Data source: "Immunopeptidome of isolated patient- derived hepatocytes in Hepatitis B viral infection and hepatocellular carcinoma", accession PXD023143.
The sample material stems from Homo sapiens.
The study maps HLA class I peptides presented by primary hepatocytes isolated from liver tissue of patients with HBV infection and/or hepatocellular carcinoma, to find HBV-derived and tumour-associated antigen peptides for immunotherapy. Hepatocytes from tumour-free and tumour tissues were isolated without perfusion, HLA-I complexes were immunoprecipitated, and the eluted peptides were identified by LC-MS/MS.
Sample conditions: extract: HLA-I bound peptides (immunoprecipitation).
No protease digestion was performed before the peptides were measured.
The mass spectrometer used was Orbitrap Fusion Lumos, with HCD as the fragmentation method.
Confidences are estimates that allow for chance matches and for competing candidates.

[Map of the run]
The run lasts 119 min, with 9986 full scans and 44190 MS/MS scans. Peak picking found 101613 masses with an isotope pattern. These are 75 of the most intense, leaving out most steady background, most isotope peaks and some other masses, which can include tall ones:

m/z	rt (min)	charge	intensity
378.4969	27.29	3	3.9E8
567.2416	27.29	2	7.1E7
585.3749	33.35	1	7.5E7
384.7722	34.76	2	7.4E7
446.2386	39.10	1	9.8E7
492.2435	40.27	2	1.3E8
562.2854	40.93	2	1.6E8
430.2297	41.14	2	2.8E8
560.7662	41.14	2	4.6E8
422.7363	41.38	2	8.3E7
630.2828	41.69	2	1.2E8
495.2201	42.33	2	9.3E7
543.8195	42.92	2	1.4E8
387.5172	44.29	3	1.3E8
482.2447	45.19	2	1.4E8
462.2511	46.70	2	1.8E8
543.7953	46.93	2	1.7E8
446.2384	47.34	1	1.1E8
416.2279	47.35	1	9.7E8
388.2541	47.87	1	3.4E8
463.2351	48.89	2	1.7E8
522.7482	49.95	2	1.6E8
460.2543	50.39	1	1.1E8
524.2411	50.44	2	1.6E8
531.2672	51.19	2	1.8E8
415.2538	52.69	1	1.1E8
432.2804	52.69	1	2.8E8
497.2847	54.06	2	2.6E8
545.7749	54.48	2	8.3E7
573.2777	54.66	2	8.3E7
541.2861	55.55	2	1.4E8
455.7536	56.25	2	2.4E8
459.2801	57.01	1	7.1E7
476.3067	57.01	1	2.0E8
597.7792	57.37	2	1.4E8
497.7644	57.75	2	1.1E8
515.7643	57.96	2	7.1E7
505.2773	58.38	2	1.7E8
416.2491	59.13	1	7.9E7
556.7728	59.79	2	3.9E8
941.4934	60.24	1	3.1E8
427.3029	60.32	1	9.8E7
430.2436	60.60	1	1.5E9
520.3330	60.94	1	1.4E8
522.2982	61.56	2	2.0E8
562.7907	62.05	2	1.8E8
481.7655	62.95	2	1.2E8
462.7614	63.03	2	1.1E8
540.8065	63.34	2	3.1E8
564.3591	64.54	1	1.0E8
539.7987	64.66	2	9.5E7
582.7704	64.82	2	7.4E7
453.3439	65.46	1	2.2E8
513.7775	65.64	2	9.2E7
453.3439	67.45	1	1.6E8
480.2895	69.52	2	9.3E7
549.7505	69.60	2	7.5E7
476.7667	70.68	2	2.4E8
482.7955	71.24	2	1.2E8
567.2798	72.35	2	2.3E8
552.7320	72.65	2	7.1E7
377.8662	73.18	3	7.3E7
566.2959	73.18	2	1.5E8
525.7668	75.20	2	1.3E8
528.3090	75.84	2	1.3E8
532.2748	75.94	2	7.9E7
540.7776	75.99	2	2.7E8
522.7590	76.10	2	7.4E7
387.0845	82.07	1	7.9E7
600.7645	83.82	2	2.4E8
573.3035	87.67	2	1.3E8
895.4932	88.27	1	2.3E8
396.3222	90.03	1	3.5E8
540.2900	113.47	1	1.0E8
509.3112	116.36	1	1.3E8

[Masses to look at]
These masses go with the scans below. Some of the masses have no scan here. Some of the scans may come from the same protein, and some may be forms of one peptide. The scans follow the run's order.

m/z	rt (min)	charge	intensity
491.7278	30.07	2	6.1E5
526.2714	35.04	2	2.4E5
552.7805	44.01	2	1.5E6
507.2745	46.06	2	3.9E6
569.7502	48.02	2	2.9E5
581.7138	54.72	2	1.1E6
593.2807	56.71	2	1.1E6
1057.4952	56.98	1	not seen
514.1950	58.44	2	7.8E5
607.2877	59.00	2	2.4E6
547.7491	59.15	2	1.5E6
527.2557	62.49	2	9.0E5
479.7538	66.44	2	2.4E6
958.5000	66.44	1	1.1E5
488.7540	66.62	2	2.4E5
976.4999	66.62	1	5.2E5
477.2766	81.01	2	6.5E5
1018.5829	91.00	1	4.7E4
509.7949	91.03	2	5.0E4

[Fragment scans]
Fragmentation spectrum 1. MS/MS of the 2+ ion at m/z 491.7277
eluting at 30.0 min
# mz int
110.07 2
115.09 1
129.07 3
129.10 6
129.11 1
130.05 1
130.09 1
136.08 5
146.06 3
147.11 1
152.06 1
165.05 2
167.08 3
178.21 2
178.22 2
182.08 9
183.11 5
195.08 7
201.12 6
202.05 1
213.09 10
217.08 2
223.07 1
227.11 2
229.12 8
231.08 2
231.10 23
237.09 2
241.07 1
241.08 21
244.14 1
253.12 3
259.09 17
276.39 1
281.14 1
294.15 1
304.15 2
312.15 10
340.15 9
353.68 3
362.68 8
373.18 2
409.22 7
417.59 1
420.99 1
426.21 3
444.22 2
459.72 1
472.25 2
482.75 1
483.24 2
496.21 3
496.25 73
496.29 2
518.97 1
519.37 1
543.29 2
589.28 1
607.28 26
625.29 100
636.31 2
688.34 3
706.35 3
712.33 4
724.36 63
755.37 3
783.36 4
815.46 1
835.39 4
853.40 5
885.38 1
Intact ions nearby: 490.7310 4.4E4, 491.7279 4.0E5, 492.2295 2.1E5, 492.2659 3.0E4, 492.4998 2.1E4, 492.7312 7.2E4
Peak annotations: 136.08 imm. Y, 182.08 y1, 201.12 internal-EV-CO, 217.08 internal-ES, 229.12 internal-EV, 231.10 a2, 241.08 b2-H2O, 244.14 internal-SR, 253.12 y2, 259.09 b2, 304.15 y5-H2O++, 340.15 b3-H2O, 353.68 y6-H2O++, 362.68 y6++, 373.18 internal-ESR, 409.22 y3, 444.22 internal-ESRA, 472.25 internal-VESR, 496.25 y4, 607.28 y5-H2O, 625.29 y5, 706.35 y6-H2O, 712.33 b6-H2O, 724.36 y6, 783.36 b7-H2O, 835.39 y7-H2O, 853.40 y7
Putative peptide: EEVESRAY 0.99

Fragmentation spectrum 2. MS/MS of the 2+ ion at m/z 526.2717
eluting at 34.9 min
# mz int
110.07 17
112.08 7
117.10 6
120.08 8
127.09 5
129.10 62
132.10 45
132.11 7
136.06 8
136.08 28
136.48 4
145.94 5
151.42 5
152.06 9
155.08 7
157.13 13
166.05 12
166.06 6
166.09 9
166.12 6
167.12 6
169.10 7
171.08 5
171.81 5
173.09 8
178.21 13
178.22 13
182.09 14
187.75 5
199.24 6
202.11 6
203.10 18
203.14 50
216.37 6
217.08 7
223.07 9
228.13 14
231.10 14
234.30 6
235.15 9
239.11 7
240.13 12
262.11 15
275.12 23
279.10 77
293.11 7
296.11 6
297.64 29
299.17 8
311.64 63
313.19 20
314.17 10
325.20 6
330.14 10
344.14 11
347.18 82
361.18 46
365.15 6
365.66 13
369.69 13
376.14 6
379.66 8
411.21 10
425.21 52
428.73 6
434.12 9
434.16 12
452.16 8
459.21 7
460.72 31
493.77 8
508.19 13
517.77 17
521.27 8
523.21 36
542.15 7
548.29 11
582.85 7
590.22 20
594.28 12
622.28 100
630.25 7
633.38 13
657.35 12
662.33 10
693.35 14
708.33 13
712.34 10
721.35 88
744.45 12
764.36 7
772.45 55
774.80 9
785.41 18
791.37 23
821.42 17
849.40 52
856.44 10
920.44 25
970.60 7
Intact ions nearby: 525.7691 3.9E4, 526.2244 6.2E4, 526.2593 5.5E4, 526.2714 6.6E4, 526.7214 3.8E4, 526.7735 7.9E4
Peak annotations: 110.07 imm. H, 132.10 y1, 203.14 y2, 262.11 b4++, 275.12 b2, 299.17 internal-VQA, 311.64 b5++, 313.19 y3-H2O, 314.17 y3-NH3, 361.18 b6++, 425.21 b7++, 459.21 b4-CH4SO, 460.72 b8++, 523.21 b4, 594.28 a5, 622.28 b5, 657.35 b6-CH4SO, 693.35 a6, 721.35 b6, 785.41 b7-CH4SO, 849.40 b7, 856.44 b8-CH4SO, 920.44 b8
Putative peptide: HHTM(ox)VVQAI 0.99

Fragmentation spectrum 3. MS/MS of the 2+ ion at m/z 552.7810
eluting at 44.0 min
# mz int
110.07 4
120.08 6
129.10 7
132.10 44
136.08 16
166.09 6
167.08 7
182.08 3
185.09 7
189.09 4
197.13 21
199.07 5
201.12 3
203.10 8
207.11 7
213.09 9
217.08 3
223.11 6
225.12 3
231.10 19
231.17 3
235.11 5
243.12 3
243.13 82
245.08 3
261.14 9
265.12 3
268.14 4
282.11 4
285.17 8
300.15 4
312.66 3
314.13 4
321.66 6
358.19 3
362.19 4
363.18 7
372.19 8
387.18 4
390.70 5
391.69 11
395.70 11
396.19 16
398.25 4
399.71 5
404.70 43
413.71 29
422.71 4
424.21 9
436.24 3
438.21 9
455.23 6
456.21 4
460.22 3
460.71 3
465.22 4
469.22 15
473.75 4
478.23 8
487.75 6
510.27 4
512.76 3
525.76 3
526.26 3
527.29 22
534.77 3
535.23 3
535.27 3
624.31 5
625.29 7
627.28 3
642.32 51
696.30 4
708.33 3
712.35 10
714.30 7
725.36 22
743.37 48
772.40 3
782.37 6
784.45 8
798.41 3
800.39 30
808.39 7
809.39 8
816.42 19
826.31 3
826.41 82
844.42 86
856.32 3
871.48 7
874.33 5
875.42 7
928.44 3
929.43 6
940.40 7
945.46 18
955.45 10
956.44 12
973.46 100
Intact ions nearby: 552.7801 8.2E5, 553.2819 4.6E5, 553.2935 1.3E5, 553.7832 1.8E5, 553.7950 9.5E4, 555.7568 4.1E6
Peak annotations: 132.10 y1, 185.09 internal-TT-H2O, 189.09 internal-DT-CO, 199.07 internal-DT-H2O, 203.10 internal-TT, 213.09 internal-TE-H2O, 217.08 internal-DT, 231.10 internal-TE, 243.13 y2-H2O, 245.08 internal-ED, 261.14 y2, 268.14 b2-NH3, 285.17 b2, 312.66 b5-H2O++, 321.66 b5++, 362.19 y3, 363.18 b6-H2O++, 372.19 b6++, 398.25 b3, 413.71 b7-H2O++, 422.71 b7++, 478.23 b8-H2O++, 510.27 b4-NH3, 527.29 b4, 624.31 b5-H2O, 625.29 b5-NH3, 642.32 b5, 725.36 b6-H2O, 743.37 b6, 816.42 a7, 826.41 b7-H2O, 844.42 b7, 945.46 a8, 955.45 b8-H2O, 956.44 b8-NH3, 973.46 b8
Putative peptide: QRLEDTTEL 0.99

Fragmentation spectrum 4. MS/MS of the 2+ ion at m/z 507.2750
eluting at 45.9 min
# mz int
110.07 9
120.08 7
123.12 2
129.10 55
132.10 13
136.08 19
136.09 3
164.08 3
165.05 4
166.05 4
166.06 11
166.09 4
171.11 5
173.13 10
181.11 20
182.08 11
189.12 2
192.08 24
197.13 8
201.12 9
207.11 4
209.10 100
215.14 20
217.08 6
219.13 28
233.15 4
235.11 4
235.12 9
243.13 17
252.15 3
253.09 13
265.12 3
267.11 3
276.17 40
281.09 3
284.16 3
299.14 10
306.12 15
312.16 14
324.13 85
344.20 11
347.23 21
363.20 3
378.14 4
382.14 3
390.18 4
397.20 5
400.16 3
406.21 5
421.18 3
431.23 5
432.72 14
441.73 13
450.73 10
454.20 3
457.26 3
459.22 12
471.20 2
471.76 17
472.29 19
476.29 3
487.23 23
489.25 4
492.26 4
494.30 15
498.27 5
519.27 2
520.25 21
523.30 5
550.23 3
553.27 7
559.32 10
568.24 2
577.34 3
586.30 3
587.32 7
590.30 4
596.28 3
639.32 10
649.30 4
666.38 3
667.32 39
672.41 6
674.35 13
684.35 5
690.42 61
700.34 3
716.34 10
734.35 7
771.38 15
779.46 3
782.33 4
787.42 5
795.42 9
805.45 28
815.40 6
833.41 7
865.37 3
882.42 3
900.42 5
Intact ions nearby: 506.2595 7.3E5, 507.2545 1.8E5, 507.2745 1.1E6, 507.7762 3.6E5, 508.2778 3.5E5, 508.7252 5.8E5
Peak annotations: 110.07 imm. H, 120.08 imm. F, 132.10 y1, 181.11 a2, 197.13 internal-PV, 201.12 y2-H2O, 209.10 b2, 219.13 y2, 253.09 internal-HD, 276.17 internal-FK, 306.12 b3-H2O, 312.16 internal-DPV, 324.13 b3, 344.20 internal-PVF, 347.23 y3, 363.20 internal-FKS, 421.18 b4, 432.72 b8-H2O++, 441.73 b8++, 459.22 internal-DPVF, 471.76 y8++, 472.29 internal-PVFK, 476.29 y4-H2O, 492.26 a5, 494.30 y4, 498.27 parent-H2O++, 520.25 b5, 559.32 internal-PVFKS, 639.32 a6, 667.32 b6, 672.41 y6-H2O, 690.42 y6, 795.42 b7, 805.45 y7
Putative peptide: AHDPVFKSI 0.99

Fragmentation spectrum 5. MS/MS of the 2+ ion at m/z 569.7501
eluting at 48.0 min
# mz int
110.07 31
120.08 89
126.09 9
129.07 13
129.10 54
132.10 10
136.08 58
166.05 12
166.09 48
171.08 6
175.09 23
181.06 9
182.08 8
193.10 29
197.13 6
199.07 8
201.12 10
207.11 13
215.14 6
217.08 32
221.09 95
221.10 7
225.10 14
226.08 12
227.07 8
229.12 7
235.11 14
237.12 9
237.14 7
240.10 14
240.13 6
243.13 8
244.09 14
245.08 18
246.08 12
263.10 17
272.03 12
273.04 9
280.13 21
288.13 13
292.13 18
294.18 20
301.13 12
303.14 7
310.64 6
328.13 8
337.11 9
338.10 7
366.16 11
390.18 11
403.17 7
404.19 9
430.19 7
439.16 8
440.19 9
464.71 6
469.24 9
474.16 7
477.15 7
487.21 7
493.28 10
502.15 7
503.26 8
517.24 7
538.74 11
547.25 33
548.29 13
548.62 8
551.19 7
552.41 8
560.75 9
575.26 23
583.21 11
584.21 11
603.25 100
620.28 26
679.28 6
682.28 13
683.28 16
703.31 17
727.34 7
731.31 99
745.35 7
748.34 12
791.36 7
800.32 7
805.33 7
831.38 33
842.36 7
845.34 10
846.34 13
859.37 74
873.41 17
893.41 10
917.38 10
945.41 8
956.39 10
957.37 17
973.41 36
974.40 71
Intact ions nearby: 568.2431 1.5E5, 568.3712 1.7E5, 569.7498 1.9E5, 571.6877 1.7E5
Peak annotations: 120.08 imm. F, 136.08 imm. Y, 166.09 y1, 263.10 y2-NH3, 280.13 y2, 366.16 b6++, 390.18 y3-H2O, 430.19 b7++, 440.19 b4, 487.21 b8++, 560.75 parent-H2O++, 575.26 a5, 603.25 b5, 682.28 y5-NH3, 703.31 a6, 731.31 b6, 831.38 a7, 859.37 b7, 945.41 a8, 956.39 b8-NH3, 973.41 b8
Putative peptide: (pyro)-QRDGYQQNF 0.98

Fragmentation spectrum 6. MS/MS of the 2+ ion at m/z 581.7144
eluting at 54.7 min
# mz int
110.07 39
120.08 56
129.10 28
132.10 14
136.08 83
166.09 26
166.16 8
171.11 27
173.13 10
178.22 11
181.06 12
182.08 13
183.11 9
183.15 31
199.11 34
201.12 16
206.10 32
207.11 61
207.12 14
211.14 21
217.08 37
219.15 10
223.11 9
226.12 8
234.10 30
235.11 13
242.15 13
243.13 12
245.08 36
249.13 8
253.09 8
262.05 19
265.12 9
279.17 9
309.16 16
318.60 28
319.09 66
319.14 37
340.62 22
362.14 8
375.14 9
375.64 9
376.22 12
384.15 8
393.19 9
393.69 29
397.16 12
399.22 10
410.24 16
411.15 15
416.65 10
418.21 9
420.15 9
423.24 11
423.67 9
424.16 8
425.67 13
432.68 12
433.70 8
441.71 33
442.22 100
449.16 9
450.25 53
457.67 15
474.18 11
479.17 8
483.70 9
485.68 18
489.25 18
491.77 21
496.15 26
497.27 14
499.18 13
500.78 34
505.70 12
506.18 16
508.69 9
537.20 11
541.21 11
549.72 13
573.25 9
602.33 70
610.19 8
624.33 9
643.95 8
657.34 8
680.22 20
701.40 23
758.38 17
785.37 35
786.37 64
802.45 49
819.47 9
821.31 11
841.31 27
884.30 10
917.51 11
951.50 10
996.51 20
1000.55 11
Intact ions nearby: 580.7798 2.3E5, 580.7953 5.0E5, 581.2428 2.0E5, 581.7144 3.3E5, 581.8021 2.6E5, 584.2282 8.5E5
Peak annotations: none made
Putative peptide: no confident match

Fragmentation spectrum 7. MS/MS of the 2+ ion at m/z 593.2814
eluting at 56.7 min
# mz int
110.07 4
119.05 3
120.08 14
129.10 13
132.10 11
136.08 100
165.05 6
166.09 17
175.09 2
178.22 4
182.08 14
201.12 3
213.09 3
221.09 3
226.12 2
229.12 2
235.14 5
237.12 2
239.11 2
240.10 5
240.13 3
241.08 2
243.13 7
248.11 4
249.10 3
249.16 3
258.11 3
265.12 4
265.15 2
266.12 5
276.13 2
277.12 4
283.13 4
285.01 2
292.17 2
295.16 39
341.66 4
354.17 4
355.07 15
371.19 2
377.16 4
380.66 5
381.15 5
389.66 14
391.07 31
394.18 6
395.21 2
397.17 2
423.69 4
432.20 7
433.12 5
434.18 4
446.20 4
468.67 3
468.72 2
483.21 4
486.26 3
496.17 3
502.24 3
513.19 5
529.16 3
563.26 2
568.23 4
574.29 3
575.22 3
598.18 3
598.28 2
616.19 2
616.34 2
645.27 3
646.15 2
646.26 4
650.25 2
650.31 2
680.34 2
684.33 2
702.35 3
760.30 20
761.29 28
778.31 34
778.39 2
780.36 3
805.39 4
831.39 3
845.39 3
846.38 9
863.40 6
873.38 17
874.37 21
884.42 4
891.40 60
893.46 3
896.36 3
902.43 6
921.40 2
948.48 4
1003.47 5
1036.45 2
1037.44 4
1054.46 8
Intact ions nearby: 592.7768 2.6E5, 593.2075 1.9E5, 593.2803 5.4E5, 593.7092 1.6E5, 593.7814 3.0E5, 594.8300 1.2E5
Peak annotations: 110.07 imm. H, 132.10 y1, 136.08 imm. Y, 201.12 internal-DI-CO, 213.09 internal-PD, 229.12 internal-DI, 248.11 b2-H2O, 249.10 b2-NH3, 266.12 b2, 295.16 y2, 377.16 b3-NH3, 380.66 b7-H2O++, 381.15 b7-NH3++, 389.66 b7++, 394.18 b3, 434.18 b4-NH3, 446.20 b8++, 645.27 b6-H2O, 646.26 b6-NH3, 760.30 b7-H2O, 761.29 b7-NH3, 778.31 b7, 863.40 a8, 873.38 b8-H2O, 874.37 b8-NH3, 891.40 b8, 902.43 y8-H2O, 1036.45 b9-H2O, 1037.44 b9-NH3, 1054.46 b9
Putative peptide: QHQGPDDIYL 0.99

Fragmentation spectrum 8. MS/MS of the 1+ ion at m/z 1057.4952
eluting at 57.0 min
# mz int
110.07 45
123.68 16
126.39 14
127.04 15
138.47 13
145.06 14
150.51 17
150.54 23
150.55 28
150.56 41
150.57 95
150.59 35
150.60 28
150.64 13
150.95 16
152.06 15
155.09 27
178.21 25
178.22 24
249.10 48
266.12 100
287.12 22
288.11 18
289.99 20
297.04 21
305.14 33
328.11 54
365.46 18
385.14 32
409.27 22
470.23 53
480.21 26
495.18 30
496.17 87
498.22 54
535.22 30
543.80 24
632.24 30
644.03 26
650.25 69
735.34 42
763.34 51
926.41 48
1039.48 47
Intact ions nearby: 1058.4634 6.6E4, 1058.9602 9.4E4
Relative to scan 7, this peptide measures about 128.06 Da lighter. Moved by the same mass: that scan's b3 to 266.12 (b2 here), b7 to 650.25 (b6 here), b8 to 763.34 (b7 here), b9 to 926.41 (b8 here).
Peak annotations: 110.07 imm. H, 266.12 b2, 328.11 internal-PDD, 385.14 internal-GPDD, 535.22 b5, 632.24 b6-H2O, 650.25 b6, 735.34 y6, 763.34 b7, 926.41 b8, 1039.48 parent-H2O
Putative peptide: HQGPDDIYL 0.99

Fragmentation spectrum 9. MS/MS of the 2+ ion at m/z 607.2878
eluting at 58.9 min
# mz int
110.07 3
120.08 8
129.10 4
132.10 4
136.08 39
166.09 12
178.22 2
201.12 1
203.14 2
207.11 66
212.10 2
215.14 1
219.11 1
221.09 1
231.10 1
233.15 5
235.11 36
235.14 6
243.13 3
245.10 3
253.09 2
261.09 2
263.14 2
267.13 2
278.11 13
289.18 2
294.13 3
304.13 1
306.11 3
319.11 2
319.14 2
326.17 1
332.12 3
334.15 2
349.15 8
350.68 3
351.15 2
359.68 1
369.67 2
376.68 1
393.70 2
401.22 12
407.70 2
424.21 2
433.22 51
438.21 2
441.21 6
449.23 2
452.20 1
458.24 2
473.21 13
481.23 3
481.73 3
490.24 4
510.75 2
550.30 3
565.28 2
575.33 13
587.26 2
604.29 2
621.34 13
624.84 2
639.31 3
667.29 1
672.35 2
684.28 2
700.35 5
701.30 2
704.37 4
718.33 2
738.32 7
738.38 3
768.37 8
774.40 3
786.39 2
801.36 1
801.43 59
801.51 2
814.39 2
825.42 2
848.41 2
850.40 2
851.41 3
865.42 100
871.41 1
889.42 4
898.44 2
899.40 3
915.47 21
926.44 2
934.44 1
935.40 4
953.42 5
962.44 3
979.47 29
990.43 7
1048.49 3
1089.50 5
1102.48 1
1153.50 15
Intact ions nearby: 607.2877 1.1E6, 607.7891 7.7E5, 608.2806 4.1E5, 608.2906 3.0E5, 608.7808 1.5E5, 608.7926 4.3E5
Peak annotations: 120.08 imm. F, 136.08 imm. Y, 166.09 y1, 207.11 a2, 212.10 internal-NP, 235.11 b2, 245.10 internal-PM(ox), 278.11 internal-YN, 332.12 b3-NH3, 349.15 b3, 401.22 y7-CH4SO++, 424.21 y7-H2O++, 433.22 y7++, 458.24 y8-CH4SO++, 481.23 y8-H2O++, 481.73 y8-NH3++, 490.24 y8++, 550.30 y4, 587.26 internal-PM(ox)ARD, 621.34 y5, 700.35 internal-PM(ox)ARDL, 704.37 y6-CH4SO, 768.37 y6, 801.43 y7-CH4SO, 865.42 y7, 871.41 b8-CH4SO, 915.47 y8-CH4SO, 935.40 b8, 962.44 y8-NH3, 979.47 y8, 1048.49 b9
Putative peptide: AYNPM(ox)ARDLF 0.99

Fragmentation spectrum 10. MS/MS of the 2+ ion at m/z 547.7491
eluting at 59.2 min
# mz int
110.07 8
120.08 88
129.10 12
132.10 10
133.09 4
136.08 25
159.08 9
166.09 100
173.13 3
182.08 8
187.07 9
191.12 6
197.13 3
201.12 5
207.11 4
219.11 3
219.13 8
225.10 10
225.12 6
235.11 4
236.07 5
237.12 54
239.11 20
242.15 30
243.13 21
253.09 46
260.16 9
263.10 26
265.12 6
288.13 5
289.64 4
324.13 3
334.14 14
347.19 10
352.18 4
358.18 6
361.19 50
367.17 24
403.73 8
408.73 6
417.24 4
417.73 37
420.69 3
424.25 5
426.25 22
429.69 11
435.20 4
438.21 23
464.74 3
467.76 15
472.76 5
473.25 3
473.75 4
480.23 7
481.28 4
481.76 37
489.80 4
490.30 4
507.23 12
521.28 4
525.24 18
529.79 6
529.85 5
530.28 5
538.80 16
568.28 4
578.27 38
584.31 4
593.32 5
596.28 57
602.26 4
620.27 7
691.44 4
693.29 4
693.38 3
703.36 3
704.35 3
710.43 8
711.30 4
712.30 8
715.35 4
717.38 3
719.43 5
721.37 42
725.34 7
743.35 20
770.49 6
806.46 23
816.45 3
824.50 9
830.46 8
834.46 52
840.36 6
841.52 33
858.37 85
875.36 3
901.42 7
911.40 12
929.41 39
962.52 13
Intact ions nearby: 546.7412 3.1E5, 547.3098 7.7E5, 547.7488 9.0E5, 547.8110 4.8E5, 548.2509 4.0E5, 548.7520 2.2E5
Peak annotations: 110.07 imm. H, 120.08 imm. F, 159.08 internal-AS, 166.09 y1, 187.07 internal-DA, 219.11 y2-H2O, 235.11 internal-FD-CO, 237.12 y2, 239.11 b2, 263.10 internal-FD, 289.64 b6-H2O++, 334.14 y3-H2O, 367.17 b3, 420.69 b8-H2O++, 429.69 b8++, 438.21 b4, 507.23 b5-H2O, 525.24 b5, 568.28 a6, 578.27 b6-H2O, 596.28 b6, 715.35 a7, 725.34 b7-H2O, 743.35 b7, 840.36 b8-H2O, 858.37 b8, 901.42 a9, 911.40 b9-H2O, 929.41 b9
Putative peptide: THQASAFDAF 0.99
Likely co-fragmented peptide: DHARLQLQL, 2+, precursor 547.31. Ions: 132.10 y1, 253.09 b2, 260.16 y2, 324.13 b3, 480.23 b4, 593.32 b5, 721.37 b6, 770.49 y6, 834.46 b7, 841.52 y7, 962.52 b8

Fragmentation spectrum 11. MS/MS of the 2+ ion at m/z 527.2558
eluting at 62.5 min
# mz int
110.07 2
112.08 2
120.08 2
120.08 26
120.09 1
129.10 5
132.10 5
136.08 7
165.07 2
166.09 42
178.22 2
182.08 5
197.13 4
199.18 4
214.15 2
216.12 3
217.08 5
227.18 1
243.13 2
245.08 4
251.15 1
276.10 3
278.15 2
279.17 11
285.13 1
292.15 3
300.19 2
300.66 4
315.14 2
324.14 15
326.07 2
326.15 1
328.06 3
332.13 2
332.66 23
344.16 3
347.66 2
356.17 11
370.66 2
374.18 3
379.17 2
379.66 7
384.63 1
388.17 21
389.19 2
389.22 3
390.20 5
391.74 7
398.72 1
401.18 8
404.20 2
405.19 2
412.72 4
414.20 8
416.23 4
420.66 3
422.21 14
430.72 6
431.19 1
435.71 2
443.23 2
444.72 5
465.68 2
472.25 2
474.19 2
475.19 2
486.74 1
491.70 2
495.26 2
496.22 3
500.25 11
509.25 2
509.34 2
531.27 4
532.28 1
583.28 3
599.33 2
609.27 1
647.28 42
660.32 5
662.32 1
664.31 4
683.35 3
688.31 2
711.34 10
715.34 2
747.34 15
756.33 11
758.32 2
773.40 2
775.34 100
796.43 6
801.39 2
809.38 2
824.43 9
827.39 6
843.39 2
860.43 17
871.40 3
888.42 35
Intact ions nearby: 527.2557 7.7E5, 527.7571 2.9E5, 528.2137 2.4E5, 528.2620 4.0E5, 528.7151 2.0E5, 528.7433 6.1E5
Peak annotations: 120.08 imm. F, 166.09 y1, 217.08 a2, 245.08 b2, 276.10 internal-M(ox)Q, 279.17 y2, 315.14 b5-H2O++, 324.14 b5++, 379.17 b6-H2O++, 379.66 b6-NH3++, 388.17 b6++, 389.19 internal-M(ox)QL, 389.22 y3-H2O, 390.20 y3-NH3, 401.18 b3, 435.71 b7-H2O++, 444.72 b7++, 472.25 a4, 495.26 parent-CH4SO++, 500.25 b4, 531.27 internal-RVM(ox)Q, 583.28 b5-CH4SO, 647.28 b5, 711.34 b6-CH4SO, 747.34 a6, 758.32 b6-NH3, 775.34 b6, 824.43 b7-CH4SO, 860.43 a7, 871.40 b7-NH3, 888.42 b7
Putative peptide: DERVM(ox)QLF 0.99

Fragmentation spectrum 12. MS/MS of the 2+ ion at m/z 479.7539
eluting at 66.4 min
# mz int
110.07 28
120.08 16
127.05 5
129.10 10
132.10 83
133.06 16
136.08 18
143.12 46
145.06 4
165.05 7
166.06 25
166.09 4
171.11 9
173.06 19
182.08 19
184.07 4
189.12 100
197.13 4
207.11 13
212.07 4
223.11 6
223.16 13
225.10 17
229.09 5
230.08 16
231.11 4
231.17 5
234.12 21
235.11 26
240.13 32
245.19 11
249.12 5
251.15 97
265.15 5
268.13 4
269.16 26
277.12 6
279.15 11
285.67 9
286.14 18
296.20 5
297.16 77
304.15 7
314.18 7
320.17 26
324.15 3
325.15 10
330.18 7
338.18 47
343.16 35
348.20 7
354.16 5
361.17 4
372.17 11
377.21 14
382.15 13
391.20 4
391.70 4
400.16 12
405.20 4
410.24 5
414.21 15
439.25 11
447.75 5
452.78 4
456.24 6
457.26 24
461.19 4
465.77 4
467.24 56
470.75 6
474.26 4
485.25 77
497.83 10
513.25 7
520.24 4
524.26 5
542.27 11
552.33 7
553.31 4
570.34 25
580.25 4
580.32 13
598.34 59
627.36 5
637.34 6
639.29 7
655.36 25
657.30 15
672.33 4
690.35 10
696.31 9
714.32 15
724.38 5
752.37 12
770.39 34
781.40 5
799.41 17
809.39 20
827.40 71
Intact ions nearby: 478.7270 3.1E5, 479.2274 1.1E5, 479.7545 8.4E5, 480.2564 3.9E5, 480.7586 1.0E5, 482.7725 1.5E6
Peak annotations: 110.07 imm. H, 120.08 imm. F, 132.10 y1, 145.06 internal-GD-CO, 171.11 y2-H2O, 173.06 internal-GD, 189.12 y2, 207.11 internal-SF-CO, 223.16 a2, 225.10 internal-HS, 230.08 internal-GDG, 234.12 b4-H2O++, 235.11 internal-SF, 251.15 b2, 286.14 y3-H2O, 304.15 y3, 320.17 b3-H2O, 338.18 b3, 343.16 y4-H2O, 354.16 internal-HSF-H2O, 361.17 y4, 372.17 internal-HSF, 405.20 b8-H2O++, 414.21 b8++, 456.24 y5-H2O, 457.26 a4, 467.24 b4-H2O, 470.75 parent-H2O++, 474.26 y5, 485.25 b4, 570.34 a5, 580.32 b5-H2O, 598.34 b5, 627.36 a6, 637.34 b6-H2O, 655.36 b6, 690.35 y7-H2O, 752.37 b7-H2O, 770.39 b7, 799.41 a8, 809.39 b8-H2O, 827.40 b8
Putative peptide: IHSFIGDGL 0.99

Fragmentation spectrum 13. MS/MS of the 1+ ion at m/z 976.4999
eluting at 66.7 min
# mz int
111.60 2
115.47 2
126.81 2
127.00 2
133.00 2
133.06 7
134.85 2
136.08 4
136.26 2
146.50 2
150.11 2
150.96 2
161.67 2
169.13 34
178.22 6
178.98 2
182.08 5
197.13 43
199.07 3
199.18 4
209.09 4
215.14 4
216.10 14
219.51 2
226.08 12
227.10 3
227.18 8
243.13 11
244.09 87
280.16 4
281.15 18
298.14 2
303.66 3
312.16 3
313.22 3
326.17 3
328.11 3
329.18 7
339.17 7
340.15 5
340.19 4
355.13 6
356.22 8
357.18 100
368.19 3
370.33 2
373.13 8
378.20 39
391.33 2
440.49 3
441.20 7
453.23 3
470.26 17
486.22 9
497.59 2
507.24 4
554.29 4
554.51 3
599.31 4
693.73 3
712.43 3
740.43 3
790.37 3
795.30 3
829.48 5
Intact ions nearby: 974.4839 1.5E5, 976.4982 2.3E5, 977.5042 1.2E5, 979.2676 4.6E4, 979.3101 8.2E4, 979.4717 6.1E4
Peak annotations: 136.08 imm. Y, 169.13 internal-PV-CO, 182.08 y1, 197.13 internal-PV, 199.18 internal-II-CO, 209.09 internal-EP-H2O, 215.14 internal-EI-CO, 216.10 a2, 227.10 internal-EP, 227.18 internal-II, 243.13 internal-EI, 244.09 b2, 281.15 y2, 326.17 internal-EPV, 329.18 a3, 340.19 internal-IEP, 356.22 internal-EII, 357.18 b3, 378.20 y3, 453.23 b4-NH3, 470.26 b4, 507.24 y4, 599.31 b5
Putative peptide: NEIIEPVY 0.99

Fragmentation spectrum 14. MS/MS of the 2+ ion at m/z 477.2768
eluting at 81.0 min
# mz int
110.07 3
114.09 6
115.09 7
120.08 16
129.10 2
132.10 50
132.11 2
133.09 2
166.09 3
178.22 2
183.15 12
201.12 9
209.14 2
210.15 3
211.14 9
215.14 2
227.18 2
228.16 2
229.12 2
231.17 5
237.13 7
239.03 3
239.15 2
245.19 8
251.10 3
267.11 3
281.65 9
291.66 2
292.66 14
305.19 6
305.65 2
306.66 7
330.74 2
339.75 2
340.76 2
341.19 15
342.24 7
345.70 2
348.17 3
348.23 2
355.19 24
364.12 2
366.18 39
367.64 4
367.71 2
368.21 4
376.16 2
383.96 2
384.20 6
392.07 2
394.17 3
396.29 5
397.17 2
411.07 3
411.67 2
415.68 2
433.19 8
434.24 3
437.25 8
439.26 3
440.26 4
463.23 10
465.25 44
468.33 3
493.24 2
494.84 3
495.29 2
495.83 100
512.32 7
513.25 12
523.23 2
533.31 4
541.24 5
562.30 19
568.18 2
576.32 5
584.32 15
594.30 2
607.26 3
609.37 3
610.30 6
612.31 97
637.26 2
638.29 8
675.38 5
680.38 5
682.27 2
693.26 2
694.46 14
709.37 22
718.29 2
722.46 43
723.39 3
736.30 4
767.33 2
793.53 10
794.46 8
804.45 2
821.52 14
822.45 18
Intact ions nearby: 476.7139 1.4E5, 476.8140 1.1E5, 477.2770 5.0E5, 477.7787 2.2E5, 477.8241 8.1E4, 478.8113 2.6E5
Peak annotations: 110.07 imm. H, 114.09 y1-H2O, 120.08 imm. F, 132.10 y1, 183.15 internal-PL-CO, 201.12 a2, 209.14 internal-HV-CO, 211.14 internal-PL, 227.18 y2-H2O, 229.12 b2, 237.13 internal-HV, 245.19 y2, 267.11 internal-EH, 306.66 b5++, 342.24 y3, 348.17 b3-H2O, 355.19 b6++, 366.18 b3, 384.20 internal-HVF, 437.25 a4, 465.25 b4, 513.25 internal-EHVF, 584.32 a5, 594.30 b5-H2O, 612.31 b5, 709.37 b6, 794.46 a7, 804.45 b7-H2O, 822.45 b7
Putative peptide: VEHVFPLL 0.99

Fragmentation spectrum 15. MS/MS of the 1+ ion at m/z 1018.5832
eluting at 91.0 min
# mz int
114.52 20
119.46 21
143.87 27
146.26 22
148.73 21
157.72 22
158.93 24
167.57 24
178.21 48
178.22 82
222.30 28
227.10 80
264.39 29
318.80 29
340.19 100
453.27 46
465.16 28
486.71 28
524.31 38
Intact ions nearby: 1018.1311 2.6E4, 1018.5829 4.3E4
Peak annotations: 227.10 b2, 340.19 b3, 453.27 b4, 524.31 b5
Putative peptide: PELIASILY 0.95

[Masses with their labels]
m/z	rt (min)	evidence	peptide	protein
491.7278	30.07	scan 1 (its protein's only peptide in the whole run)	EEVESRAY	GPATCH4 (rests on one peptide)
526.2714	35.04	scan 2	HHTM(ox)VVQAI	MTOR
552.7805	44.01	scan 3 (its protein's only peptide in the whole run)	QRLEDTTEL	DIO1 (rests on one peptide)
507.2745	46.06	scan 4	AHDPVFKSI	PHYHD1
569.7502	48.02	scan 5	(pyro)-QRDGYQQNF	CAPRIN1
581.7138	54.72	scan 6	no label	-
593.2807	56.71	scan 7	QHQGPDDIYL	LPIN2
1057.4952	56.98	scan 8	HQGPDDIYL	LPIN2
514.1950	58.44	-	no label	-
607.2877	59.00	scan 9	AYNPM(ox)ARDLF	MTOR
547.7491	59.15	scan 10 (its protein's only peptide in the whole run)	THQASAFDAF	ZCCHC24 (rests on one peptide)
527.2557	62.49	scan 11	DERVM(ox)QLF	MTOR
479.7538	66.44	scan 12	IHSFIGDGL	MTOR
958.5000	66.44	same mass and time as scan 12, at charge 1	IHSFIGDGL	MTOR
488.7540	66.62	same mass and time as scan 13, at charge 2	NEIIEPVY	DPY19L4
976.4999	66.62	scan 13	NEIIEPVY	DPY19L4
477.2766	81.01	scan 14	VEHVFPLL	LPIN2
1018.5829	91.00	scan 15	PELIASILY	DPY19L4
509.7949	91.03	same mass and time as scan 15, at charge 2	PELIASILY	DPY19L4

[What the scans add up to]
- Scans 2, 9, 11 and 12: 4 peptides of Serine/threonine-protein kinase mTOR (MTOR, P42345). These scans cover residues 967-975, 1309-1318, 2195-2202 and 2479-2487 of its 2549 residues.
- Scans 7, 8 and 14: 3 peptides of Phosphatidate phosphatase LPIN2 (LPIN2, Q92539). These scans cover residues 396-405 and 857-864 of its 896 residues.
- Scans 13 and 15: 2 peptides of Probable C-mannosyltransferase DPY19L4 (DPY19L4, Q7Z388). These scans cover residues 141-149 and 155-162 of its 723 residues.